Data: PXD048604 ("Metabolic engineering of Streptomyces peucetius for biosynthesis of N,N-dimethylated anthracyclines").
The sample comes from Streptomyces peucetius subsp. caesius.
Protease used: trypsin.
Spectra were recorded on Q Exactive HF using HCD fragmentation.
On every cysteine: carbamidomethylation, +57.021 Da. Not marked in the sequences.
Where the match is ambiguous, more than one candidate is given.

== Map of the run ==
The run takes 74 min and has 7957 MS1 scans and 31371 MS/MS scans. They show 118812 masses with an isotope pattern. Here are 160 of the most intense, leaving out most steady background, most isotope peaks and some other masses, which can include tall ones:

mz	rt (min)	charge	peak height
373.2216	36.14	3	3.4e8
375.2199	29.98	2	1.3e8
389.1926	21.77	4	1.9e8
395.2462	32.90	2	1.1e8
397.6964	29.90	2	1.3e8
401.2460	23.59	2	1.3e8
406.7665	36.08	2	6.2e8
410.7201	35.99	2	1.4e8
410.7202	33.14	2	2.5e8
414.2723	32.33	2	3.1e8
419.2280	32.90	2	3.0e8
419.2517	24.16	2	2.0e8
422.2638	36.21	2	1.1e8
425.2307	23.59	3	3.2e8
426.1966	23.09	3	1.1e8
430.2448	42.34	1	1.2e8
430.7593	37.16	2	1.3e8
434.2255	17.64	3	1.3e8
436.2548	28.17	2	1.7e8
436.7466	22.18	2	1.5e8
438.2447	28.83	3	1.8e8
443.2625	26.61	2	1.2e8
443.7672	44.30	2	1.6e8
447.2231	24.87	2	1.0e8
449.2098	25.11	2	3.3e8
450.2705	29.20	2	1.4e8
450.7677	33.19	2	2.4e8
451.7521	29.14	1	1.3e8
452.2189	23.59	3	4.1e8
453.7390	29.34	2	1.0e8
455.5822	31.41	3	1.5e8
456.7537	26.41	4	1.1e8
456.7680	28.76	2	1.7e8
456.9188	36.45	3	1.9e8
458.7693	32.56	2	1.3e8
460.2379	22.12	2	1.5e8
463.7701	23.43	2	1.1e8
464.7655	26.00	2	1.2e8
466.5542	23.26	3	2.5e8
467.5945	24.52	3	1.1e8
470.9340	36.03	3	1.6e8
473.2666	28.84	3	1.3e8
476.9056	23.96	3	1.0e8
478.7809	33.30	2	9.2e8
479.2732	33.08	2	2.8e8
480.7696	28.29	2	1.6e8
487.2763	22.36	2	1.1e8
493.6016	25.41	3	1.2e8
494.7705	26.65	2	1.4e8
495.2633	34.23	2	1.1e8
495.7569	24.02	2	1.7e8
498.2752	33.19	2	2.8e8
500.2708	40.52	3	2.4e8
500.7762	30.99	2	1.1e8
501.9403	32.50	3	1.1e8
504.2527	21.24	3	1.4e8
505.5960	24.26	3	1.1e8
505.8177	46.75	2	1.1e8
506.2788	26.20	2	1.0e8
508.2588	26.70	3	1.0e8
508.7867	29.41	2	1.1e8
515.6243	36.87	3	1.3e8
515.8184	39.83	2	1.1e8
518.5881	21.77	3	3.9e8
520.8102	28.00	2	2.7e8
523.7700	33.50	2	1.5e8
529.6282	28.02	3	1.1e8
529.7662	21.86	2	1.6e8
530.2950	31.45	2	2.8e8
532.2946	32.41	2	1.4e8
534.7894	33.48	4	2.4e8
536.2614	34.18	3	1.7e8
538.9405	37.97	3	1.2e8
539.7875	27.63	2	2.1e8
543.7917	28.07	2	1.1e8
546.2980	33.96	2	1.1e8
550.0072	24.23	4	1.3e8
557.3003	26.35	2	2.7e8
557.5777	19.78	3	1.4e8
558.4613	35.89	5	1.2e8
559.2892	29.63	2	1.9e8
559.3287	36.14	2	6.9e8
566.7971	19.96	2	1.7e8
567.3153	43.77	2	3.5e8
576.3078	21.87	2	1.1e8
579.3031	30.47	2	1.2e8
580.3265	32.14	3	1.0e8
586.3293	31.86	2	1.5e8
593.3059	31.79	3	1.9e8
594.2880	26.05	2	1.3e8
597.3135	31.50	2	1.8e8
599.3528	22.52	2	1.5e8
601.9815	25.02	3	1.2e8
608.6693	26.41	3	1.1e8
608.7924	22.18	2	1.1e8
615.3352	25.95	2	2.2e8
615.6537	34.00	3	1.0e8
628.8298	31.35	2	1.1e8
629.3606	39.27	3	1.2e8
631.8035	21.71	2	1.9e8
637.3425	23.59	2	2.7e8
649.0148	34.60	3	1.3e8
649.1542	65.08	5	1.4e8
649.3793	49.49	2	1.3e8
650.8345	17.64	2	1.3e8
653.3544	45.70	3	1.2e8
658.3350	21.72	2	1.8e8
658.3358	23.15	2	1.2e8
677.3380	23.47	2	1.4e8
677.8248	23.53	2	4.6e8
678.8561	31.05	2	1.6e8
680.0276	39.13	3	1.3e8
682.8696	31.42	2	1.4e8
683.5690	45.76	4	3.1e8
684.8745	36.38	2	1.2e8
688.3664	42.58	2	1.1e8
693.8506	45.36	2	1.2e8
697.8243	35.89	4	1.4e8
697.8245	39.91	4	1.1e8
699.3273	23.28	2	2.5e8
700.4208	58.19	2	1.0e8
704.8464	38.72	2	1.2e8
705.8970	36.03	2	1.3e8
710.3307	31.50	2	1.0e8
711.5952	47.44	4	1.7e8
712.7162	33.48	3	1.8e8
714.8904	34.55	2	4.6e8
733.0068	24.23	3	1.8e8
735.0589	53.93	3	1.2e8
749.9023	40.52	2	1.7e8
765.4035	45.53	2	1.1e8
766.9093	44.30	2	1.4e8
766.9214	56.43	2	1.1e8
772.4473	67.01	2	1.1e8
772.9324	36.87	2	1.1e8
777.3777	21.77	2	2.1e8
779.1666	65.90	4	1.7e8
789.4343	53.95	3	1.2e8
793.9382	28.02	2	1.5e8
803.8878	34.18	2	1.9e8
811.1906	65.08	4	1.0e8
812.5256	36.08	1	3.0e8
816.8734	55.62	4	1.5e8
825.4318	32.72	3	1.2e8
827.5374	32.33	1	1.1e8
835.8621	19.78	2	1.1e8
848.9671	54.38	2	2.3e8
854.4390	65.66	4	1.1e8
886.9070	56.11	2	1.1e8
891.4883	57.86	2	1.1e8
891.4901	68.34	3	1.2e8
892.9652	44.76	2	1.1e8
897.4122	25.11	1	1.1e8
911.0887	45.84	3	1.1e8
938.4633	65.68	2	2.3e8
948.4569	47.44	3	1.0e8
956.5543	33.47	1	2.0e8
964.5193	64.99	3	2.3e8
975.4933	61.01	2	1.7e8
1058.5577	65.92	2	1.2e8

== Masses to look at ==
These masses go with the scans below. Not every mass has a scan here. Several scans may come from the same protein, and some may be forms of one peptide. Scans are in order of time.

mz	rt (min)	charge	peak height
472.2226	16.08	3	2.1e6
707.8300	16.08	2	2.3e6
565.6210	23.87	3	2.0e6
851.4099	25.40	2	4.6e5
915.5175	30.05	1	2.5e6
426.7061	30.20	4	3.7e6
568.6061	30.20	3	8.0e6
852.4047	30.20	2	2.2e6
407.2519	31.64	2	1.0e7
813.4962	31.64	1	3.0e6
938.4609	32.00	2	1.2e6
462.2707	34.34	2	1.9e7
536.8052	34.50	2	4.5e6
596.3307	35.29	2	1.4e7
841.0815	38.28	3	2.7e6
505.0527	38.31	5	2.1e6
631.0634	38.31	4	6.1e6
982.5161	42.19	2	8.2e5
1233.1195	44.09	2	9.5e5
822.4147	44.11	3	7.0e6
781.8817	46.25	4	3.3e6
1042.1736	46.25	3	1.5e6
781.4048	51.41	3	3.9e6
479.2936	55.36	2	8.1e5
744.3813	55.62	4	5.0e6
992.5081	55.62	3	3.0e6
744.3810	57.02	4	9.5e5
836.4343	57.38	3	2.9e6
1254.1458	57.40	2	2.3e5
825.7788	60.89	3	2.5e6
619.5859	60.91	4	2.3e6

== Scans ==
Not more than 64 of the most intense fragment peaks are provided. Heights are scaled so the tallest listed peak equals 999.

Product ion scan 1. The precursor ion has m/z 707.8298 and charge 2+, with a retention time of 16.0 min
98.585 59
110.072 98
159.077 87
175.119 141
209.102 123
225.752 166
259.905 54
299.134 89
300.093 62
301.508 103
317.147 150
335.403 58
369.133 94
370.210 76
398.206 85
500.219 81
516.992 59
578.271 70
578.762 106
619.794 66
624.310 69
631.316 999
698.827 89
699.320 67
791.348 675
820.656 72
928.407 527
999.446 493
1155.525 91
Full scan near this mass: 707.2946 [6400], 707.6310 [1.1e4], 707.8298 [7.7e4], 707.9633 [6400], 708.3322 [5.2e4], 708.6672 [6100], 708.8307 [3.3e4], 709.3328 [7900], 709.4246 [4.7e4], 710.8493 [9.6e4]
Assignments: y1 +R = 175.12, y6 = 631.32, y7 +C = 791.35, y8 +H = 928.41, y9 +A = 999.45, y11 +GV = 1155.53, y11²⁺ = 578.27, b2 +TG = 159.08, b4 +TG = 317.15, b7 +VAH = 624.31, y12-H2O²⁺ = 619.79, b4-H2O = 299.13, b5-H2O = 398.21, p-H2O²⁺ = 698.83, p-NH3²⁺ = 699.32, AH internal = 209.10, AHC internal = 369.13, imm. H = 110.07
Likeliest peptide: TGTGVAHCPSSNAR
ID confidence: 99%

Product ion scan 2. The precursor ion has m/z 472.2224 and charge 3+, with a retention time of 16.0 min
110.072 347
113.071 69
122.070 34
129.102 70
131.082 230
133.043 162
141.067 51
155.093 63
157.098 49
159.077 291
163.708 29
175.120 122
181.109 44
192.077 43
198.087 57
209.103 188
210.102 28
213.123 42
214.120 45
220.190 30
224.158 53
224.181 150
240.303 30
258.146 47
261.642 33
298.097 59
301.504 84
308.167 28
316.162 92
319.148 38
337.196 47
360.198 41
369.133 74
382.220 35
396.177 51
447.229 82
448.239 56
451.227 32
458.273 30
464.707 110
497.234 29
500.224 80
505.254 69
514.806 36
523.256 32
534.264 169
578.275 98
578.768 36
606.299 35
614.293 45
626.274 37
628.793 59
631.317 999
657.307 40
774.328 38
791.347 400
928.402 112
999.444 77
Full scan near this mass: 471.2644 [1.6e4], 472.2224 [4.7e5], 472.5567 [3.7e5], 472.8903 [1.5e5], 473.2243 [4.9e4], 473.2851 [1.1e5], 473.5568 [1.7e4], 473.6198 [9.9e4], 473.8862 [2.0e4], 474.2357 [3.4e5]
The same neutral mass as scan 1, in a different charge state and at about the same time. Recurring here: scan 1's b2, y1, y6, y7, y8, y9 and y11²⁺.
Assignments: y1 +R = 175.12, y3 +NA = 360.20, y4 +S = 447.23, y5 +S = 534.26, y6 +P = 631.32, y6²⁺ = 316.16, y7 +C = 791.35, y7²⁺ = 396.18, y8 +H = 928.40, y8²⁺ = 464.71, y9 +A = 999.44, y9²⁺ = 500.22, y11²⁺ +GV = 578.28, y12²⁺ +T = 628.79, y13²⁺ +G = 657.31, b2 +TG = 159.08, y6-NH3 = 614.29, y7-NH3 = 774.33, b2-H2O = 141.07, b7-H2O = 606.30, a2 = 131.08, GV-CO internal = 129.10, GV internal = 157.10, AH-CO internal = 181.11, AH internal = 209.10, TGV internal = 258.15, HC internal = 298.10, AHC internal = 369.13, imm. H = 110.07, imm. C(cam) = 133.04
Likeliest peptide: TGTGVAHCPSSNAR
ID confidence: 99%

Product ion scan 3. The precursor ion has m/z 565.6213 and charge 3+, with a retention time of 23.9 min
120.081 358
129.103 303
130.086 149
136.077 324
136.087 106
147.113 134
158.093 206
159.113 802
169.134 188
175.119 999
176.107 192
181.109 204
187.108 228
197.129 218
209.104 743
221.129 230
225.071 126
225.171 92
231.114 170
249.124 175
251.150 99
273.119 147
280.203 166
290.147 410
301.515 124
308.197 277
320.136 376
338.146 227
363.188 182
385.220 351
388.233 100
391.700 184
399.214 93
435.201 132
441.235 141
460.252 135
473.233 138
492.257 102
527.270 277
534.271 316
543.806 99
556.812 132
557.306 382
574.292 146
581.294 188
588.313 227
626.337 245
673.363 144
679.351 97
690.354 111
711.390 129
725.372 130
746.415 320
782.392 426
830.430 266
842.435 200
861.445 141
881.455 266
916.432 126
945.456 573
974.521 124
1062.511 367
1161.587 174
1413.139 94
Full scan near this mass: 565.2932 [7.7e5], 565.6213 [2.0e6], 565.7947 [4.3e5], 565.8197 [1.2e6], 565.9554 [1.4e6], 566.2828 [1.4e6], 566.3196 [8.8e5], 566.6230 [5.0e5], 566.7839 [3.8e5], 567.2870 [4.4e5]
Assignments: y1 +K = 147.11, y3²⁺ +AE(me) = 181.11, y6 +HRG = 711.39, y7 +M = 842.44, y9 +GY = 1062.51, y10 +V = 1161.59, y10²⁺ = 581.29, y12²⁺ +PV = 679.35, b2 +HA = 209.10, b3 +E = 338.15, b4 +P = 435.20, b5 +V = 534.27, b7 +VG = 690.35, y1-H2O = 129.10, y1-NH3 = 130.09, y5-NH3 = 557.31, b3-H2O = 320.14, imm. Y = 136.08
Likeliest peptide: HAEPVVGYMHRGAE(me)K
ID confidence: 50%
Other possibilities: HAEPVVGYMHR(me)GAEK 40%
Positional isomers that this scan does not fully resolve.

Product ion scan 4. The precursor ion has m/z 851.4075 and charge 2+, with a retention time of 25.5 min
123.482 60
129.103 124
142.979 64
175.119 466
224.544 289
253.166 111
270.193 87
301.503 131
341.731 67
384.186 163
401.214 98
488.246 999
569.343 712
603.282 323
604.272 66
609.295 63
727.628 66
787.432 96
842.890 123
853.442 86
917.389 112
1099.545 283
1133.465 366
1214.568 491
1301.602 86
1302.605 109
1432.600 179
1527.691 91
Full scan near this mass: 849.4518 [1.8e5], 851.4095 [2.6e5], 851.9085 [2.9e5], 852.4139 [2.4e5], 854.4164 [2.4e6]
Assignments: y1 +R = 175.12, y3 +PE = 401.21, y4 +S = 488.25, y5 +D = 603.28, y9 = 917.39, y11 +SE = 1133.47, y14 +ALD = 1432.60, b2 +LR = 270.19, b5 +ALD = 569.34, b11 = 1099.55, b12 +D = 1214.57, b13 +S = 1301.60, b15 +PE = 1527.69, y3-NH3 = 384.19, b2-NH3 = 253.17, p-NH3²⁺ = 842.89, b13 isotope = 1302.61
Likeliest peptide: LRALDSEGAADDSPER
ID confidence: 90%

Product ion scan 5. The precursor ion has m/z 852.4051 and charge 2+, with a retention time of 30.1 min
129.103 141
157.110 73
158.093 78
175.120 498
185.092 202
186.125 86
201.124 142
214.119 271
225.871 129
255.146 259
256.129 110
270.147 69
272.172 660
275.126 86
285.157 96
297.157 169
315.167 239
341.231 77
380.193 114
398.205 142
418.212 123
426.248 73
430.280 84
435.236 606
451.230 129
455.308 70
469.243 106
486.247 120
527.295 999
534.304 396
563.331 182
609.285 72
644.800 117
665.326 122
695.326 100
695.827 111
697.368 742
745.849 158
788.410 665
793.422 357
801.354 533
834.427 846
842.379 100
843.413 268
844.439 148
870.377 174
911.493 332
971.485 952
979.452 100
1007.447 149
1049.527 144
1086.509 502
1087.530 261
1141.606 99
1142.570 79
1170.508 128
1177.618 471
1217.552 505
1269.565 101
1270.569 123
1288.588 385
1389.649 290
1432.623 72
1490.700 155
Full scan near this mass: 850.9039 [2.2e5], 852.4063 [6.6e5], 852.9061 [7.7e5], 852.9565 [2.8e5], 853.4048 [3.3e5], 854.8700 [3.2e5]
Assignments: y1 +R = 175.12, y2 +P = 272.17, y3 +Y = 435.24, y4 +V = 534.30, y5 +Y = 697.37, y6 +H = 834.43, y7 +H = 971.49, y7²⁺ = 486.25, y8 +D = 1086.51, y9 +M = 1217.55, y9²⁺ = 609.29, y10 +A = 1288.59, y10²⁺ = 644.80, y11 +T = 1389.65, y11²⁺ = 695.33, y12 +T = 1490.70, y12²⁺ = 745.85, b3 +GGV = 214.12, b4 +T = 315.17, b9 = 870.38, b10 +H = 1007.45, b11 +Y = 1170.51, b12 +V = 1269.57, b13 +Y = 1432.62, y1-H2O = 157.11, y1-NH3 = 158.09, y2-NH3 = 255.15, y3-NH3 = 418.21, y10-H2O = 1270.57, b4-H2O = 297.16, b5-H2O = 398.21, b6-H2O = 469.24, a3 = 186.13, a9 = 842.38, VT internal = 201.12, HH internal = 275.13, y11²⁺ isotope = 695.83
Likeliest peptide: GGVTTAMDHHYVYPR
ID confidence: 99%

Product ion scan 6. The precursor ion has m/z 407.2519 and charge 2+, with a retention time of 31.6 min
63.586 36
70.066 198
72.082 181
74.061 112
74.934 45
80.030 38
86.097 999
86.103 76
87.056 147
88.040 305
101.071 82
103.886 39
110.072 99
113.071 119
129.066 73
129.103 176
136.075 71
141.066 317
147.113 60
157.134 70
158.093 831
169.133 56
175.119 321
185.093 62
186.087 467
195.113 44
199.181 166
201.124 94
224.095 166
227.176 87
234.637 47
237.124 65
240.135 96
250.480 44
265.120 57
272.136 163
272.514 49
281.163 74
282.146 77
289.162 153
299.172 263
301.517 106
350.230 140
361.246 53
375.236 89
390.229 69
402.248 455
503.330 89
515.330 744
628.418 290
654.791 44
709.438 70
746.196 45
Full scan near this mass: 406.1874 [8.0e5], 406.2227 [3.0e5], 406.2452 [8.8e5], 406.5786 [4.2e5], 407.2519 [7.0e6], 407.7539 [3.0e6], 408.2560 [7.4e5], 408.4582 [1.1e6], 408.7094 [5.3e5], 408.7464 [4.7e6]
Assignments: y1 +R = 175.12, y2 +N = 289.16, y3 +I = 402.25, y4 +L = 515.33, y5 +L = 628.42, y6²⁺ +A = 350.23, b2 +NA = 186.09, b3 +L = 299.17, y2-NH3 = 272.14, b3-H2O = 281.16, b3-NH3 = 282.15, a1 = 87.06, a2 = 158.09, LL-CO internal = 199.18, LL internal = 227.18, imm. L/I = 86.10
Likeliest peptide: NALLINR
ID confidence: 99%

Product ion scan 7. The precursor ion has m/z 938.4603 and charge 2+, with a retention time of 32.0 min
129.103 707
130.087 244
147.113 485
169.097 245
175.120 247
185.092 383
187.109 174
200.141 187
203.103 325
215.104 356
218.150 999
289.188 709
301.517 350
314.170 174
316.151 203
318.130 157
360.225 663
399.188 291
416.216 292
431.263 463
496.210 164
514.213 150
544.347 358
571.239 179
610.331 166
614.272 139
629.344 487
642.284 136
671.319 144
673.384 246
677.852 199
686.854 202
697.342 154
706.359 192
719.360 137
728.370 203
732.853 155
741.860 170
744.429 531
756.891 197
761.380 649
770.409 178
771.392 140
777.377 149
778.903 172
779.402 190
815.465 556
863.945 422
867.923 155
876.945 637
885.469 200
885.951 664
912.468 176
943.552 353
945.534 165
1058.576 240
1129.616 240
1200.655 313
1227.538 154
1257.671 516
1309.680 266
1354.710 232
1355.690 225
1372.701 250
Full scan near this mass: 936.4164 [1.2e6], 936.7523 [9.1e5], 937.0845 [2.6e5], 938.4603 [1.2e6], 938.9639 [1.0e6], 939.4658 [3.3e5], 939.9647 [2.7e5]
Assignments: none made
Likeliest peptide: none found

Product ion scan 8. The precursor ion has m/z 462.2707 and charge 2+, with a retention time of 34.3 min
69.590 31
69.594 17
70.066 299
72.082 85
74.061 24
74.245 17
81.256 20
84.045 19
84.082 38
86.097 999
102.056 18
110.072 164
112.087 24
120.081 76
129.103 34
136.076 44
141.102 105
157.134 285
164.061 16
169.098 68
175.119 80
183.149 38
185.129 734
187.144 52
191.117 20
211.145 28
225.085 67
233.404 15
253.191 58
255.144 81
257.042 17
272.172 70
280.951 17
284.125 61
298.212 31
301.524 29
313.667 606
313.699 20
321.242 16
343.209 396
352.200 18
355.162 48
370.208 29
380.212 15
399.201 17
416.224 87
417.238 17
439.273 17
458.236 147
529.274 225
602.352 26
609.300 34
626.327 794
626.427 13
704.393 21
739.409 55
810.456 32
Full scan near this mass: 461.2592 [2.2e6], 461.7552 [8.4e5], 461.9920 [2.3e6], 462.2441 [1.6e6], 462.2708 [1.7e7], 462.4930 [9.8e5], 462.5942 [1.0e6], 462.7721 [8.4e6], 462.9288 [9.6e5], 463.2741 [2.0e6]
Assignments: y1 +R = 175.12, y2 +P = 272.17, y6 = 739.41, y6²⁺ = 370.21, b2 +LA = 185.13, y2-NH3 = 255.14, y3-NH3 = 352.20, a2 = 157.13, LP-CO internal = 183.15, LP internal = 211.15, imm. P = 70.07, imm. E-H2O = 84.05, imm. L/I = 86.10, imm. E = 102.06, imm. R-NH3 = 112.09
Likeliest peptide: LAEQLPPR
ID confidence: 85%

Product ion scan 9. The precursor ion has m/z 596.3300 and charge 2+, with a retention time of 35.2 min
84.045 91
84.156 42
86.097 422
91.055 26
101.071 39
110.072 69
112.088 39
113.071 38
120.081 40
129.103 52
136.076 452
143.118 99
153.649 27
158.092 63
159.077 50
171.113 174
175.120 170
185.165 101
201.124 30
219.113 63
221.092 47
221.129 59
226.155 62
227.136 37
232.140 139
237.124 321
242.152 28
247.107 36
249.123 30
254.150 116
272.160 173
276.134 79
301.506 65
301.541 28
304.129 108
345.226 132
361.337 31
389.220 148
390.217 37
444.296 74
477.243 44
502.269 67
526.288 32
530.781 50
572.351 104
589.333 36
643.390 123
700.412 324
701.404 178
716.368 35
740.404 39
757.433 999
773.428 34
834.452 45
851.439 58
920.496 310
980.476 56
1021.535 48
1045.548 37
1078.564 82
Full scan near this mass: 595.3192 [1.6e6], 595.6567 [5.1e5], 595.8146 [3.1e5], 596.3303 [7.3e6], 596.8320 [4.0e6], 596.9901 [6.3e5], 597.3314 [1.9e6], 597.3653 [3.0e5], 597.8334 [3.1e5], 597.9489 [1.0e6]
Assignments: y1 +R = 175.12, y2 +G = 232.14, y3 +L = 345.23, y4 +V = 444.30, y5 +Q = 572.35, y6 +A = 643.39, y7 +G = 700.41, y8 +G = 757.43, y9 +Y = 920.50, y10 +T = 1021.54, y11 +G = 1078.56, b2 +LG = 171.11, b3 +T = 272.16, y1-NH3 = 158.09, y8-NH3 = 740.40, y10-H2O²⁺ = 502.27, y11-H2O²⁺ = 530.78, b3-H2O = 254.15, a2 = 143.12, GT internal = 159.08, YG internal = 221.09, imm. Q-NH3 = 84.05, imm. L/I = 86.10, imm. Q = 101.07, imm. R-NH3 = 112.09, imm. Y = 136.08
Likeliest peptide: LGTYGGAQVLGR
ID confidence: 99%

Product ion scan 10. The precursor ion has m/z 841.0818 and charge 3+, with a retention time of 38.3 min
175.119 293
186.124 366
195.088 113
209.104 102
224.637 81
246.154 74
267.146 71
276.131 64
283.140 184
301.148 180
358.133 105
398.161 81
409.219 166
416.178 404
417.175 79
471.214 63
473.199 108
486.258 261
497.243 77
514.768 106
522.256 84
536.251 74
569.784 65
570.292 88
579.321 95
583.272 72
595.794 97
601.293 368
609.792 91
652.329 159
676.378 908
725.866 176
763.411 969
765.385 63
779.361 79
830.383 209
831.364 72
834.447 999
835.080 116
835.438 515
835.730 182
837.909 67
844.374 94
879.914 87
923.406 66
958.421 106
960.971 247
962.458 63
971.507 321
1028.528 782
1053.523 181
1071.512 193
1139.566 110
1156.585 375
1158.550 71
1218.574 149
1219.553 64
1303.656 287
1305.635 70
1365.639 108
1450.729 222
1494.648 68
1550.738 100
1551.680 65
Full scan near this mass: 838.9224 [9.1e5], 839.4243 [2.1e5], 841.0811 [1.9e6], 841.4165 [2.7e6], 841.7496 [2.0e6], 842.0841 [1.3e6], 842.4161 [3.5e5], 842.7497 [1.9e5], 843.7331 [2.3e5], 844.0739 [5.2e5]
Assignments: y1 +R = 175.12, y2 +A = 246.15, y3 +Y = 409.22, y5 +GI = 579.32, y6 +P = 676.38, y7 +S = 763.41, y8 +A = 834.45, y9 +H = 971.51, y9²⁺ = 486.26, y10 +G = 1028.53, y10²⁺ = 514.77, y11 +Q = 1156.59, y12 +F = 1303.66, y12²⁺ = 652.33, y13 +F = 1450.73, y13²⁺ = 725.87, y18²⁺ = 960.97, y20²⁺ +GK = 1053.52, b2 +GK = 186.12, b3 +D = 301.15, b4 +D = 416.18, b5 +G = 473.20, b6 +K = 601.29, b10 = 958.42, b11 +I = 1071.51, b12 +F = 1218.57, b12²⁺ = 609.79, b13 +F = 1365.64, b15 +QG = 1550.74, b17²⁺ +HA = 879.91, y11-NH3 = 1139.57, b3-H2O = 283.14, p-H2O³⁺ = 835.08, GH internal = 195.09, HA internal = 209.10, GGDQ internal = 358.13
Likeliest peptide: GKDDGKGGDQIFFQGHASPGIYAR
ID confidence: 99%

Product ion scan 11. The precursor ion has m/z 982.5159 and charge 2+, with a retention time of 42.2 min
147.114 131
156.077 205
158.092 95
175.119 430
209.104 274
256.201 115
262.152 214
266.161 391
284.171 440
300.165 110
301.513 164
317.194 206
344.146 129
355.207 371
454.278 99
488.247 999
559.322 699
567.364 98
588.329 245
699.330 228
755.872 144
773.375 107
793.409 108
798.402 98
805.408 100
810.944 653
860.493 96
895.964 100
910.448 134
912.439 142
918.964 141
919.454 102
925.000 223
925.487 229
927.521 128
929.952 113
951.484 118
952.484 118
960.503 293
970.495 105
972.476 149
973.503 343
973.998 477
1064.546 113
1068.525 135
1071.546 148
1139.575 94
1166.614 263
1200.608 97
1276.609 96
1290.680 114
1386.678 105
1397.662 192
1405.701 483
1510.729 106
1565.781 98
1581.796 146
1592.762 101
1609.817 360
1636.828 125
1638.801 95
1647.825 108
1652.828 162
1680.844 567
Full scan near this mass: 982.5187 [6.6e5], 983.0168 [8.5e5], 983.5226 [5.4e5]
Assignments: y1 +R = 175.12, y3 +AA = 317.19, y5 +LE = 559.32, y10 = 970.50, y12 +PV = 1166.61, y17²⁺ = 810.94, y19²⁺ +LD = 925.00, b3 +DLD = 344.15, b8 = 798.40, b14 = 1290.68, b15 +D = 1405.70, b17 +LE = 1647.83, y1-NH3 = 158.09, y3-NH3 = 300.17, y10-H2O = 952.48, p-H2O²⁺ = 973.50, p-NH3²⁺ = 974.00
Likeliest peptide: DLDAAGVRPVAGPADLEAAR
ID confidence: 90%
Looks chimeric with: TPEEVRAEGVAEELVAHK [z=2] - y1 = 147.11, y2 = 284.17, y3 = 355.21, y4 = 454.28, y5 = 567.36, b8 = 912.44, b10 = 1068.53, b11 = 1139.58, b13 = 1397.66, b14 = 1510.73, b15 = 1609.82, b16 = 1680.84

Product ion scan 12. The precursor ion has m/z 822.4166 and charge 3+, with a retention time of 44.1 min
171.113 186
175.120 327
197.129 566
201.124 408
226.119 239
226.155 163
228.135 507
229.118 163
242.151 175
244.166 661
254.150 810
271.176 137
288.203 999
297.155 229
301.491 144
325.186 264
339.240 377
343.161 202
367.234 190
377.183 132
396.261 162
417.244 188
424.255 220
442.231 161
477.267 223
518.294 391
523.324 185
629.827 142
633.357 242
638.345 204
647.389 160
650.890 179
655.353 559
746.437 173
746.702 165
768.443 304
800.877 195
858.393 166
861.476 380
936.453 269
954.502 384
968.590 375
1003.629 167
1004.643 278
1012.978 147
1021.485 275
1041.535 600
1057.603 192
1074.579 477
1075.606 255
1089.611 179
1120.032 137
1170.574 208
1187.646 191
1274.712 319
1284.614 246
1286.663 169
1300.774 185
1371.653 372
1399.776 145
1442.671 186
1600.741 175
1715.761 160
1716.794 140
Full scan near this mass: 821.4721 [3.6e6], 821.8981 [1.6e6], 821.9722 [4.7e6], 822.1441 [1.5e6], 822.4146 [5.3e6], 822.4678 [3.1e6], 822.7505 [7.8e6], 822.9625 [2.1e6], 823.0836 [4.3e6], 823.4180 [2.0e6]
Assignments: y1 +R = 175.12, y2 +L = 288.20, y3 +E = 417.24, y4 +T = 518.29, y5 +H = 655.35, y6 +L = 768.44, y8 +GE = 954.50, y9 +S = 1041.54, y10 +E = 1170.57, y11 +N = 1284.61, y12 +S = 1371.65, y13 +A = 1442.67, y15 +GT = 1600.74, y15²⁺ = 800.88, y16 +D = 1715.76, y16²⁺ = 858.39, y18²⁺ +GV = 936.45, y20²⁺ +GL = 1021.49, y22³⁺ +PV = 746.70, b3 +AGV = 228.14, b4 +P = 325.19, b5 +V = 424.26, y2-NH3 = 271.18, y20-NH3²⁺ = 1012.98, a5 = 396.26, GL internal = 171.11, VP internal = 197.13, GVP internal = 254.15, PVGL internal = 367.23, PVGLGV internal = 523.32
Likeliest peptide: AGVPVGLGVDGTASNESGELHTELR
ID confidence: 99%

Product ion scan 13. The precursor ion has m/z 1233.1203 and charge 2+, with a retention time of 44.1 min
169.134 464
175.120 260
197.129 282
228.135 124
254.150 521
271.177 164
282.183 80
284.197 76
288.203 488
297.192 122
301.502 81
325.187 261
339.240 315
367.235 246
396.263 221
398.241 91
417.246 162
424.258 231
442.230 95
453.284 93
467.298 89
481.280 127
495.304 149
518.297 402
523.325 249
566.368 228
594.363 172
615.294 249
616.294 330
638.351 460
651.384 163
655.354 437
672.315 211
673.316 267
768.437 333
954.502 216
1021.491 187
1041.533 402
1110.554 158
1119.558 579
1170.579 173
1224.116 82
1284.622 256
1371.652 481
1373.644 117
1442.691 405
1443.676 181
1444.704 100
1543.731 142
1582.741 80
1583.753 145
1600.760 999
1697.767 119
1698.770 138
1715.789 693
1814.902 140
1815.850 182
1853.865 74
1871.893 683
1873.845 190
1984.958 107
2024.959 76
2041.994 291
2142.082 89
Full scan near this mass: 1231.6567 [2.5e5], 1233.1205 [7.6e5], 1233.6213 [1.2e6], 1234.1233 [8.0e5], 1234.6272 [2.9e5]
Same neutral mass as scan 12, in a different charge state and at about the same time. The peaks in common include scan 12's y9, y10, y11, y12, y13, y15, y16 and y20²⁺.
Assignments: y1 +R = 175.12, y2 +L = 288.20, y3 +E = 417.25, y4 +T = 518.30, y5 +H = 655.35, y6 +L = 768.44, y8 +GE = 954.50, y9 +S = 1041.53, y10 +E = 1170.58, y11 +N = 1284.62, y12 +S = 1371.65, y13 +A = 1442.69, y14 +T = 1543.73, y15 +G = 1600.76, y16 +D = 1715.79, y18 +GV = 1871.89, y19 +L = 1984.96, y20 +G = 2041.99, y20²⁺ = 1021.49, y22²⁺ +PV = 1119.56, b3 +AGV = 228.14, b4 +P = 325.19, b5 +V = 424.26, b6 +G = 481.28, b7 +L = 594.36, b8 +G = 651.38, y2-NH3 = 271.18, y15-H2O = 1582.74, y16-NH3 = 1698.77, y18-H2O = 1853.87, y20-NH3 = 2024.96, y22-H2O²⁺ = 1110.55, a4 = 297.19, a5 = 396.26, a6 = 453.28, a7 = 566.37, p-H2O²⁺ = 1224.12, VP-CO internal = 169.13, VP internal = 197.13, GVP internal = 254.15, PVGL internal = 367.24, PVGLGV internal = 523.33, y15-H2O isotope = 1583.75
Likeliest peptide: AGVPVGLGVDGTASNESGELHTELR
ID confidence: 99%

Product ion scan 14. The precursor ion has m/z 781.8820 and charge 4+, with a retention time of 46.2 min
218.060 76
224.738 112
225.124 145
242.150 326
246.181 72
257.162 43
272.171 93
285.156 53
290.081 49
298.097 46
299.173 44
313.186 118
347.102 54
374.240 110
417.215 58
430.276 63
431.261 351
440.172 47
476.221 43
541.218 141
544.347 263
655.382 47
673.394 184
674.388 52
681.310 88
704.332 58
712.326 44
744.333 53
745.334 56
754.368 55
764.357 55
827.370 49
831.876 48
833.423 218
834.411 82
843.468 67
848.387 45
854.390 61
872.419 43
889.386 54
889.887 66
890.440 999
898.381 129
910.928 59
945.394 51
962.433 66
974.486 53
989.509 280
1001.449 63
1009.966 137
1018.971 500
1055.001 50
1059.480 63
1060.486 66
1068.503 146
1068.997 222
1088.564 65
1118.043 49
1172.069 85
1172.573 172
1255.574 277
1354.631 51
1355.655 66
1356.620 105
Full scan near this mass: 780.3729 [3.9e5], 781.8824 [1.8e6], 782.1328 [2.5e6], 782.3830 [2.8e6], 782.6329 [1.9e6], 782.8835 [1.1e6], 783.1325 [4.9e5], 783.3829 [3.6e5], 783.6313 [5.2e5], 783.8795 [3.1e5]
Assignments: y2 +VK = 246.18, y4 +GA = 374.24, y5 +G = 431.26, y6 +L = 544.35, y7 +E = 673.39, y8 +C = 833.42, y8²⁺ = 417.22, y9 +G = 890.44, y10 +V = 989.51, y11 +V = 1088.56, y21²⁺ = 1172.07, b2 +LQ = 242.15, b3 +A = 313.19, b6 +ACH = 681.31, b15²⁺ = 910.93, b17²⁺ +TD = 1018.97, b18²⁺ +V = 1068.50, b19²⁺ +V = 1118.04, y7-H2O = 655.38, y9-H2O = 872.42, b2-NH3 = 225.12, b7-H2O = 764.36, b17-H2O²⁺ = 1009.97, b18-H2O²⁺ = 1059.48, GC internal = 218.06, GGAV internal = 285.16, CE internal = 290.08, CH internal = 298.10, LGGA internal = 299.17, GCE internal = 347.10, AACH internal = 440.17, b18²⁺ isotope = 1069.00, y21²⁺ isotope = 1172.57
Likeliest peptide: LQAACHTPYFRPYTNTDVVGCELGGAVK
ID confidence: 99%

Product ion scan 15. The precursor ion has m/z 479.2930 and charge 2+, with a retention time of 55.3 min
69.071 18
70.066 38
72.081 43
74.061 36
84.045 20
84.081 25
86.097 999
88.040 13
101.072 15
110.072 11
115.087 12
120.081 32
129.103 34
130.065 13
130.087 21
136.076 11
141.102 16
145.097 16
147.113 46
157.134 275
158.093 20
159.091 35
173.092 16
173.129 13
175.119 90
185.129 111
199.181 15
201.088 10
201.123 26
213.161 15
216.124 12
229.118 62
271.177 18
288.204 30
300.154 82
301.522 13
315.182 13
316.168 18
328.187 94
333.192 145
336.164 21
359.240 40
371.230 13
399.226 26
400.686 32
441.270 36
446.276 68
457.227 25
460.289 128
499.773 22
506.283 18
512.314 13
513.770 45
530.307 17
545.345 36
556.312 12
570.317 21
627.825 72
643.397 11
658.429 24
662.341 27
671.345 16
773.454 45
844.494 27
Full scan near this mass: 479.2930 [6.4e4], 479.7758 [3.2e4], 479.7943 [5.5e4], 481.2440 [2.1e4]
Assignments: y1 +K = 147.11, y2 +W = 333.19, y3 +L = 446.28, y4 +V = 545.35, y5 +L = 658.43, y6 +D = 773.45, y7 +A = 844.49, b2 +LA = 185.13, b3 +D = 300.15, y1-H2O = 129.10, y1-NH3 = 130.09, y2-H2O = 315.18, y2-NH3 = 316.17, a2 = 157.13, DL-CO internal = 201.12, LV internal = 213.16, DL internal = 229.12, DLV internal = 328.19, ADLV internal = 399.23, DLVL internal = 441.27, imm. V = 72.08, imm. K-NH3 = 84.08, imm. L/I = 86.10, imm. D = 88.04, imm. W = 159.09
Likeliest peptide: LADLVLWK
ID confidence: 99%

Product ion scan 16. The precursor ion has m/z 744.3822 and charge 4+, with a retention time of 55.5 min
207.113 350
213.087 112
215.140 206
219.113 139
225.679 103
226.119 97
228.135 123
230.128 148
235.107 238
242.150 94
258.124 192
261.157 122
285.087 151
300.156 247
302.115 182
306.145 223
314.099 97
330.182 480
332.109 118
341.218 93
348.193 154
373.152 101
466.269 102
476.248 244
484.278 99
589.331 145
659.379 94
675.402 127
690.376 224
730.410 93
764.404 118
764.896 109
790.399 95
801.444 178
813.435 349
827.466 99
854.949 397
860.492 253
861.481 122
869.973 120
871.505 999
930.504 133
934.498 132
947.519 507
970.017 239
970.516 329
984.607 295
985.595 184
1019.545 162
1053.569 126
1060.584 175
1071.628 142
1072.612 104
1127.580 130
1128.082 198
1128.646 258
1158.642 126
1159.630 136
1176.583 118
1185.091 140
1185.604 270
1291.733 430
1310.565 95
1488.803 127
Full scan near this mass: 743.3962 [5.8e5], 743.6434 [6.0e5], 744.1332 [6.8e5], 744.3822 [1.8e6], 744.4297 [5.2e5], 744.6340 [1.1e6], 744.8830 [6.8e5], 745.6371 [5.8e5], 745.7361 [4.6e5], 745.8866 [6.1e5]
Assignments: y4 = 476.25, y5 +L = 589.33, y6 +T = 690.38, y8 +GL = 860.49, y9 +S = 947.52, y10 +L = 1060.58, y14 = 1488.80, y15²⁺ +H = 813.44, y16²⁺ +I = 869.97, y17²⁺ +E = 934.50, y18²⁺ +A = 970.02, y19²⁺ +V = 1019.55, y21²⁺ +SE = 1127.58, y22²⁺ +D = 1185.09, y22³⁺ = 790.40, b3 +ISF = 348.19, y9-NH3 = 930.50, y22-NH3²⁺ = 1176.58, b3-H2O = 330.18, EVA internal = 300.16, SFA internal = 306.15, DSE-H2O internal = 314.10, DSE internal = 332.11, AWD internal = 373.15, y18²⁺ isotope = 970.52, y21²⁺ isotope = 1128.08
Likeliest peptide: ISFAWDSEVAEIHGDQKLSGLTLNNTK as its M+1 isotope
ID confidence: 99%

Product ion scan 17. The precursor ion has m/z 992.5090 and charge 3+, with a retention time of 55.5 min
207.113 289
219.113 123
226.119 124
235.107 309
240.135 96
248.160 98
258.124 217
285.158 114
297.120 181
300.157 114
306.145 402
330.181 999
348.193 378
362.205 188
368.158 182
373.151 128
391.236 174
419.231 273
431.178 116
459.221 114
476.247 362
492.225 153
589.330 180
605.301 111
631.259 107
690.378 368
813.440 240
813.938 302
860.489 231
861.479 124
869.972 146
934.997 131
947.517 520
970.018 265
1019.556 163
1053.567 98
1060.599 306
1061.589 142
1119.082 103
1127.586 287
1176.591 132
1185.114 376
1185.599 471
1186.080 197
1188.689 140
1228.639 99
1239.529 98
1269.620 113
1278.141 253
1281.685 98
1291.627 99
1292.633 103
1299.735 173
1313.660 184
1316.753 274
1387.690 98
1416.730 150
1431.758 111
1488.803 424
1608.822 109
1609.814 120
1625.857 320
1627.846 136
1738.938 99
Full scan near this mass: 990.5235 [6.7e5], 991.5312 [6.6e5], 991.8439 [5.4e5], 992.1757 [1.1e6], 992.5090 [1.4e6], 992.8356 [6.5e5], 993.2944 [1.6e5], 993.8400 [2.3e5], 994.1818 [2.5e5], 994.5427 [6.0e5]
Assignments: y2 +TK = 248.16, y3 +N = 362.21, y4 +N = 476.25, y5 +L = 589.33, y6 +T = 690.38, y8 +GL = 860.49, y9 +S = 947.52, y10 +L = 1060.60, y11 +K = 1188.69, y12 +Q = 1316.75, y13 +D = 1431.76, y14 +G = 1488.80, y15 +H = 1625.86, y15²⁺ = 813.44, y16 +I = 1738.94, y16²⁺ = 869.97, y18²⁺ +AE = 970.02, y19²⁺ +V = 1019.56, y21²⁺ +SE = 1127.59, y22²⁺ +D = 1185.11, y23²⁺ +W = 1278.14, y24²⁺ +A = 1313.66, b3 +ISF = 348.19, b4 +A = 419.23, b5 +W = 605.30, y4-NH3 = 459.22, y12-NH3 = 1299.74, y15-NH3 = 1608.82, y21-NH3²⁺ = 1119.08, y22-NH3²⁺ = 1176.59, y23-NH3²⁺ = 1269.62, b3-H2O = 330.18, a4 = 391.24, SF-CO internal = 207.11, FA internal = 219.11, SF internal = 235.11, AW internal = 258.12, EVA internal = 300.16, SFA internal = 306.15, AWD internal = 373.15, DSEV internal = 431.18, SFAW internal = 492.23, y15²⁺ isotope = 813.94, y15-NH3 isotope = 1609.81
Likeliest peptide: ISFAWDSEVAEIHGDQKLSGLTLNNTK as its M+2 isotope
ID confidence: 99%

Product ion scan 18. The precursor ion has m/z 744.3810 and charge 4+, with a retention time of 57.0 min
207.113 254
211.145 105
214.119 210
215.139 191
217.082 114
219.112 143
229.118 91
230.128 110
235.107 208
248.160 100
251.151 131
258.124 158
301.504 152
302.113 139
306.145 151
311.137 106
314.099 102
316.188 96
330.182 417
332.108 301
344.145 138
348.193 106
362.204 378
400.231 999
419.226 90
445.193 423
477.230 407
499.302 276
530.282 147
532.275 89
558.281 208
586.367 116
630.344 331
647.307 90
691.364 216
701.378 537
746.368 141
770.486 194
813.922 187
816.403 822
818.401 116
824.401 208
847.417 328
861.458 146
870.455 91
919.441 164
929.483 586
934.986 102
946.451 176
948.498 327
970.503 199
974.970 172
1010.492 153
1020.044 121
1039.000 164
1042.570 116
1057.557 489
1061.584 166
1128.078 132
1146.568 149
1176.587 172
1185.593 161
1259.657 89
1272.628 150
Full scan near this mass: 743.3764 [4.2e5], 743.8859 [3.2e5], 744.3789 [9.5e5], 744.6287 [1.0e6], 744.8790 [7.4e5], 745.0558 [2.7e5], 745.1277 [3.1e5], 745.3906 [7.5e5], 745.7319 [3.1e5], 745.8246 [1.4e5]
Assignments: y2 +TK = 248.16, y3 +N = 362.20, y4 +N(deam) = 477.23, y6 +TL = 691.36, y8 +GL = 861.46, y9 +S = 948.50, y10 +L = 1061.58, y15²⁺ = 813.92, y16²⁺ +I = 870.46, y17²⁺ +E = 934.99, y18²⁺ +A = 970.50, y19²⁺ +V = 1020.04, y21²⁺ +SE = 1128.08, y22²⁺ +D = 1185.59, b3 +ISF = 348.19, b4 +A = 419.23, y22-H2O²⁺ = 1176.59, b3-H2O = 330.18, SFA internal = 306.15, DSE-H2O internal = 314.10, DSE internal = 332.11
Likeliest peptide: ISFAWDSEVAEIHGDQKLSGLTLN(deam)NTK
ID confidence: 90%
Other possibilities: ISFAWDSEVAEIHGDQKLSGLTLNN(deam)TK 10%
Positional isomers that this scan does not fully resolve.

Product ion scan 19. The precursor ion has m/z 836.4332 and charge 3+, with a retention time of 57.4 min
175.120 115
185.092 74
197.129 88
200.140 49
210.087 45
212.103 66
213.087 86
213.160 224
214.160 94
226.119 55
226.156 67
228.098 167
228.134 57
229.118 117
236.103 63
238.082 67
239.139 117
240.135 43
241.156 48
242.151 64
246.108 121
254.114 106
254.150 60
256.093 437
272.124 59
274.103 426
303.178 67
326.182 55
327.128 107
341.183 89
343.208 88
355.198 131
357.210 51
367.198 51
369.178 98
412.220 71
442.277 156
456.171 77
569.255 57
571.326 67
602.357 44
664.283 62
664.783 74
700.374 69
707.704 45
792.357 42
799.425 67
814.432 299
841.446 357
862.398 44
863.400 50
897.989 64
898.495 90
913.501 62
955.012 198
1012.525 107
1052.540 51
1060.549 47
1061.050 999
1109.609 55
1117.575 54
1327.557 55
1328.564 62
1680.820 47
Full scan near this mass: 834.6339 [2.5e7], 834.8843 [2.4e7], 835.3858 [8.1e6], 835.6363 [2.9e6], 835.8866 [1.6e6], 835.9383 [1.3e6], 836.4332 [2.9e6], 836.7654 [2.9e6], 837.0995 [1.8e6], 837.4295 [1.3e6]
Assignments: y1 +R = 175.12, y3 +PA = 343.21, y4 +V = 442.28, y5 +E = 571.33, y7 +VE = 799.43, y8 +V = 898.50, y15²⁺ = 841.45, y16²⁺ +I = 897.99, y17²⁺ +N = 955.01, y18²⁺ +D = 1012.53, y19²⁺ +P = 1061.05, b3 +DGT = 274.10, y3-NH3 = 326.18, y19-NH3²⁺ = 1052.54, b3-H2O = 256.09, b4-H2O = 369.18, a3 = 246.11, PD-CO internal = 185.09, VP internal = 197.13, NI-CO internal = 200.14, PD internal = 213.09, NI internal = 228.13, EV internal = 229.12, QL internal = 242.15, PDN internal = 327.13
Likeliest peptide: DGTLPDNIGAQLREEVVEEVPAR
ID confidence: 99%

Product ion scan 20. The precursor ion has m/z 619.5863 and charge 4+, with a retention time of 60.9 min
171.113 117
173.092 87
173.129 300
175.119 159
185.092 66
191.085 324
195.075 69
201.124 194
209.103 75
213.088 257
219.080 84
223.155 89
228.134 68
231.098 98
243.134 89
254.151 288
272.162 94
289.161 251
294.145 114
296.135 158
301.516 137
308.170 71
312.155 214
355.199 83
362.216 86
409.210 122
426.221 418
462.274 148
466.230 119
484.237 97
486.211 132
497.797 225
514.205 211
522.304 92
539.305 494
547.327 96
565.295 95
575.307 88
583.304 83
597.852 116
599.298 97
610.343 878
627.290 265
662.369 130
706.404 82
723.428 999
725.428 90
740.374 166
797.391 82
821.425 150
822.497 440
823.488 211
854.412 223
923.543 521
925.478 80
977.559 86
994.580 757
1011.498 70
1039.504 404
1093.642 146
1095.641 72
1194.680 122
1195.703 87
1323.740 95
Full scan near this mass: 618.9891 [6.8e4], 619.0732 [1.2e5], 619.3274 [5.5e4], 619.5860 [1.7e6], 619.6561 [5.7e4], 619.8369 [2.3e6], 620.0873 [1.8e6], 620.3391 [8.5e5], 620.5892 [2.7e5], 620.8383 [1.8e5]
Assignments: y1 +R = 175.12, y2 +N = 289.16, y3 +H = 426.22, y4 +L = 539.31, y5 +A = 610.34, y6 +L = 723.43, y6²⁺ = 362.22, y7 +V = 822.50, y8 +T = 923.54, y8²⁺ = 462.27, y9 +A = 994.58, y9²⁺ = 497.80, y10 +V = 1093.64, y10²⁺ = 547.33, y11 +T = 1194.68, y11²⁺ = 597.85, y12 +E = 1323.74, y12²⁺ = 662.37, b2 +SM = 219.08, b5 +TGH = 514.21, b6 +L = 627.29, b7 +L = 740.37, b8 +G = 797.39, b9 +G = 854.41, b12 +AGG = 1039.50, y6-NH3 = 706.40, y9-NH3 = 977.56, a2 = 191.09, a5 = 486.21, a6 = 599.30, a12 = 1011.50, LG internal = 171.11, AT internal = 173.09, TV-CO internal = 173.13, TV internal = 201.12, ET-H2O internal = 213.09, LGG internal = 228.13, ET internal = 231.10, IE internal = 243.13, TVA-H2O internal = 254.15, TVA internal = 272.16, TGH internal = 296.14, GHL internal = 308.17
Likeliest peptide: SMTGHLLGGAGGIETVATVLALHNR
ID confidence: 99%

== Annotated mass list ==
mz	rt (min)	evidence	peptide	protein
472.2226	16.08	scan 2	TGTGVAHCPSSNAR	8-oxoguanine deaminase (A0ABY6IE61)
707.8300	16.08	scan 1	TGTGVAHCPSSNAR	8-oxoguanine deaminase (A0ABY6IE61)
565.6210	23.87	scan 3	HAEPVVGYMHRGAE(me)K (site uncertain)	-
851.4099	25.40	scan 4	LRALDSEGAADDSPER	-
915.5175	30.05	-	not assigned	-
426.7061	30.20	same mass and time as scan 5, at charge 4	GGVTTAMDHHYVYPR	8-oxoguanine deaminase (A0ABY6IE61)
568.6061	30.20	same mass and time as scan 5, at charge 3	GGVTTAMDHHYVYPR	8-oxoguanine deaminase (A0ABY6IE61)
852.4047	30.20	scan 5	GGVTTAMDHHYVYPR	8-oxoguanine deaminase (A0ABY6IE61)
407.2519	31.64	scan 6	NALLINR	8-oxoguanine deaminase (A0ABY6IE61)
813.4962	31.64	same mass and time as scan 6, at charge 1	NALLINR	8-oxoguanine deaminase (A0ABY6IE61)
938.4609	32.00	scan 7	not assigned	-
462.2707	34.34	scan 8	LAEQLPPR	-
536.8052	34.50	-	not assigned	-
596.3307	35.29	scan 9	LGTYGGAQVLGR	8-oxoguanine deaminase (A0ABY6IE61)
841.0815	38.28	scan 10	GKDDGKGGDQIFFQGHASPGIYAR	-
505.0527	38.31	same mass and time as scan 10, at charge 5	GKDDGKGGDQIFFQGHASPGIYAR	-
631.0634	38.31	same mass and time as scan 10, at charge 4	GKDDGKGGDQIFFQGHASPGIYAR	-
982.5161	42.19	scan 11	DLDAAGVRPVAGPADLEAAR	-
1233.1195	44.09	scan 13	AGVPVGLGVDGTASNESGELHTELR	8-oxoguanine deaminase (A0ABY6IE61)
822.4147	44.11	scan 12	AGVPVGLGVDGTASNESGELHTELR	8-oxoguanine deaminase (A0ABY6IE61)
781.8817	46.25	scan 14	LQAACHTPYFRPYTNTDVVGCELGGAVK	-
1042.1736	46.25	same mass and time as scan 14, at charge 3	LQAACHTPYFRPYTNTDVVGCELGGAVK	-
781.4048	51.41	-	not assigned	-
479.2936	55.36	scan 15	LADLVLWK	8-oxoguanine deaminase (A0ABY6IE61)
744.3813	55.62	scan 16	ISFAWDSEVAEIHGDQKLSGLTLNNTK as its M+1 isotope	-
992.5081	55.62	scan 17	ISFAWDSEVAEIHGDQKLSGLTLNNTK as its M+2 isotope	-
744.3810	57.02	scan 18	ISFAWDSEVAEIHGDQKLSGLTLN(deam)NTK (site uncertain)	-
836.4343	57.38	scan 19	DGTLPDNIGAQLREEVVEEVPAR	-
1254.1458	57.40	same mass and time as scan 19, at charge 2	DGTLPDNIGAQLREEVVEEVPAR	-
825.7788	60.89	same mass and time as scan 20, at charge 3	SMTGHLLGGAGGIETVATVLALHNR	-
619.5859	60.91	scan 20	SMTGHLLGGAGGIETVATVLALHNR	-

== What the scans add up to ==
- Scans 1, 2, 5, 6, 9, 12, 13 and 15: 6 peptides of 8-oxoguanine deaminase (OGH68_30125, A0ABY6IE61). These scans cover residues 127-141, 295-308, 322-353, 370-381 and 393-400 of its 466 residues.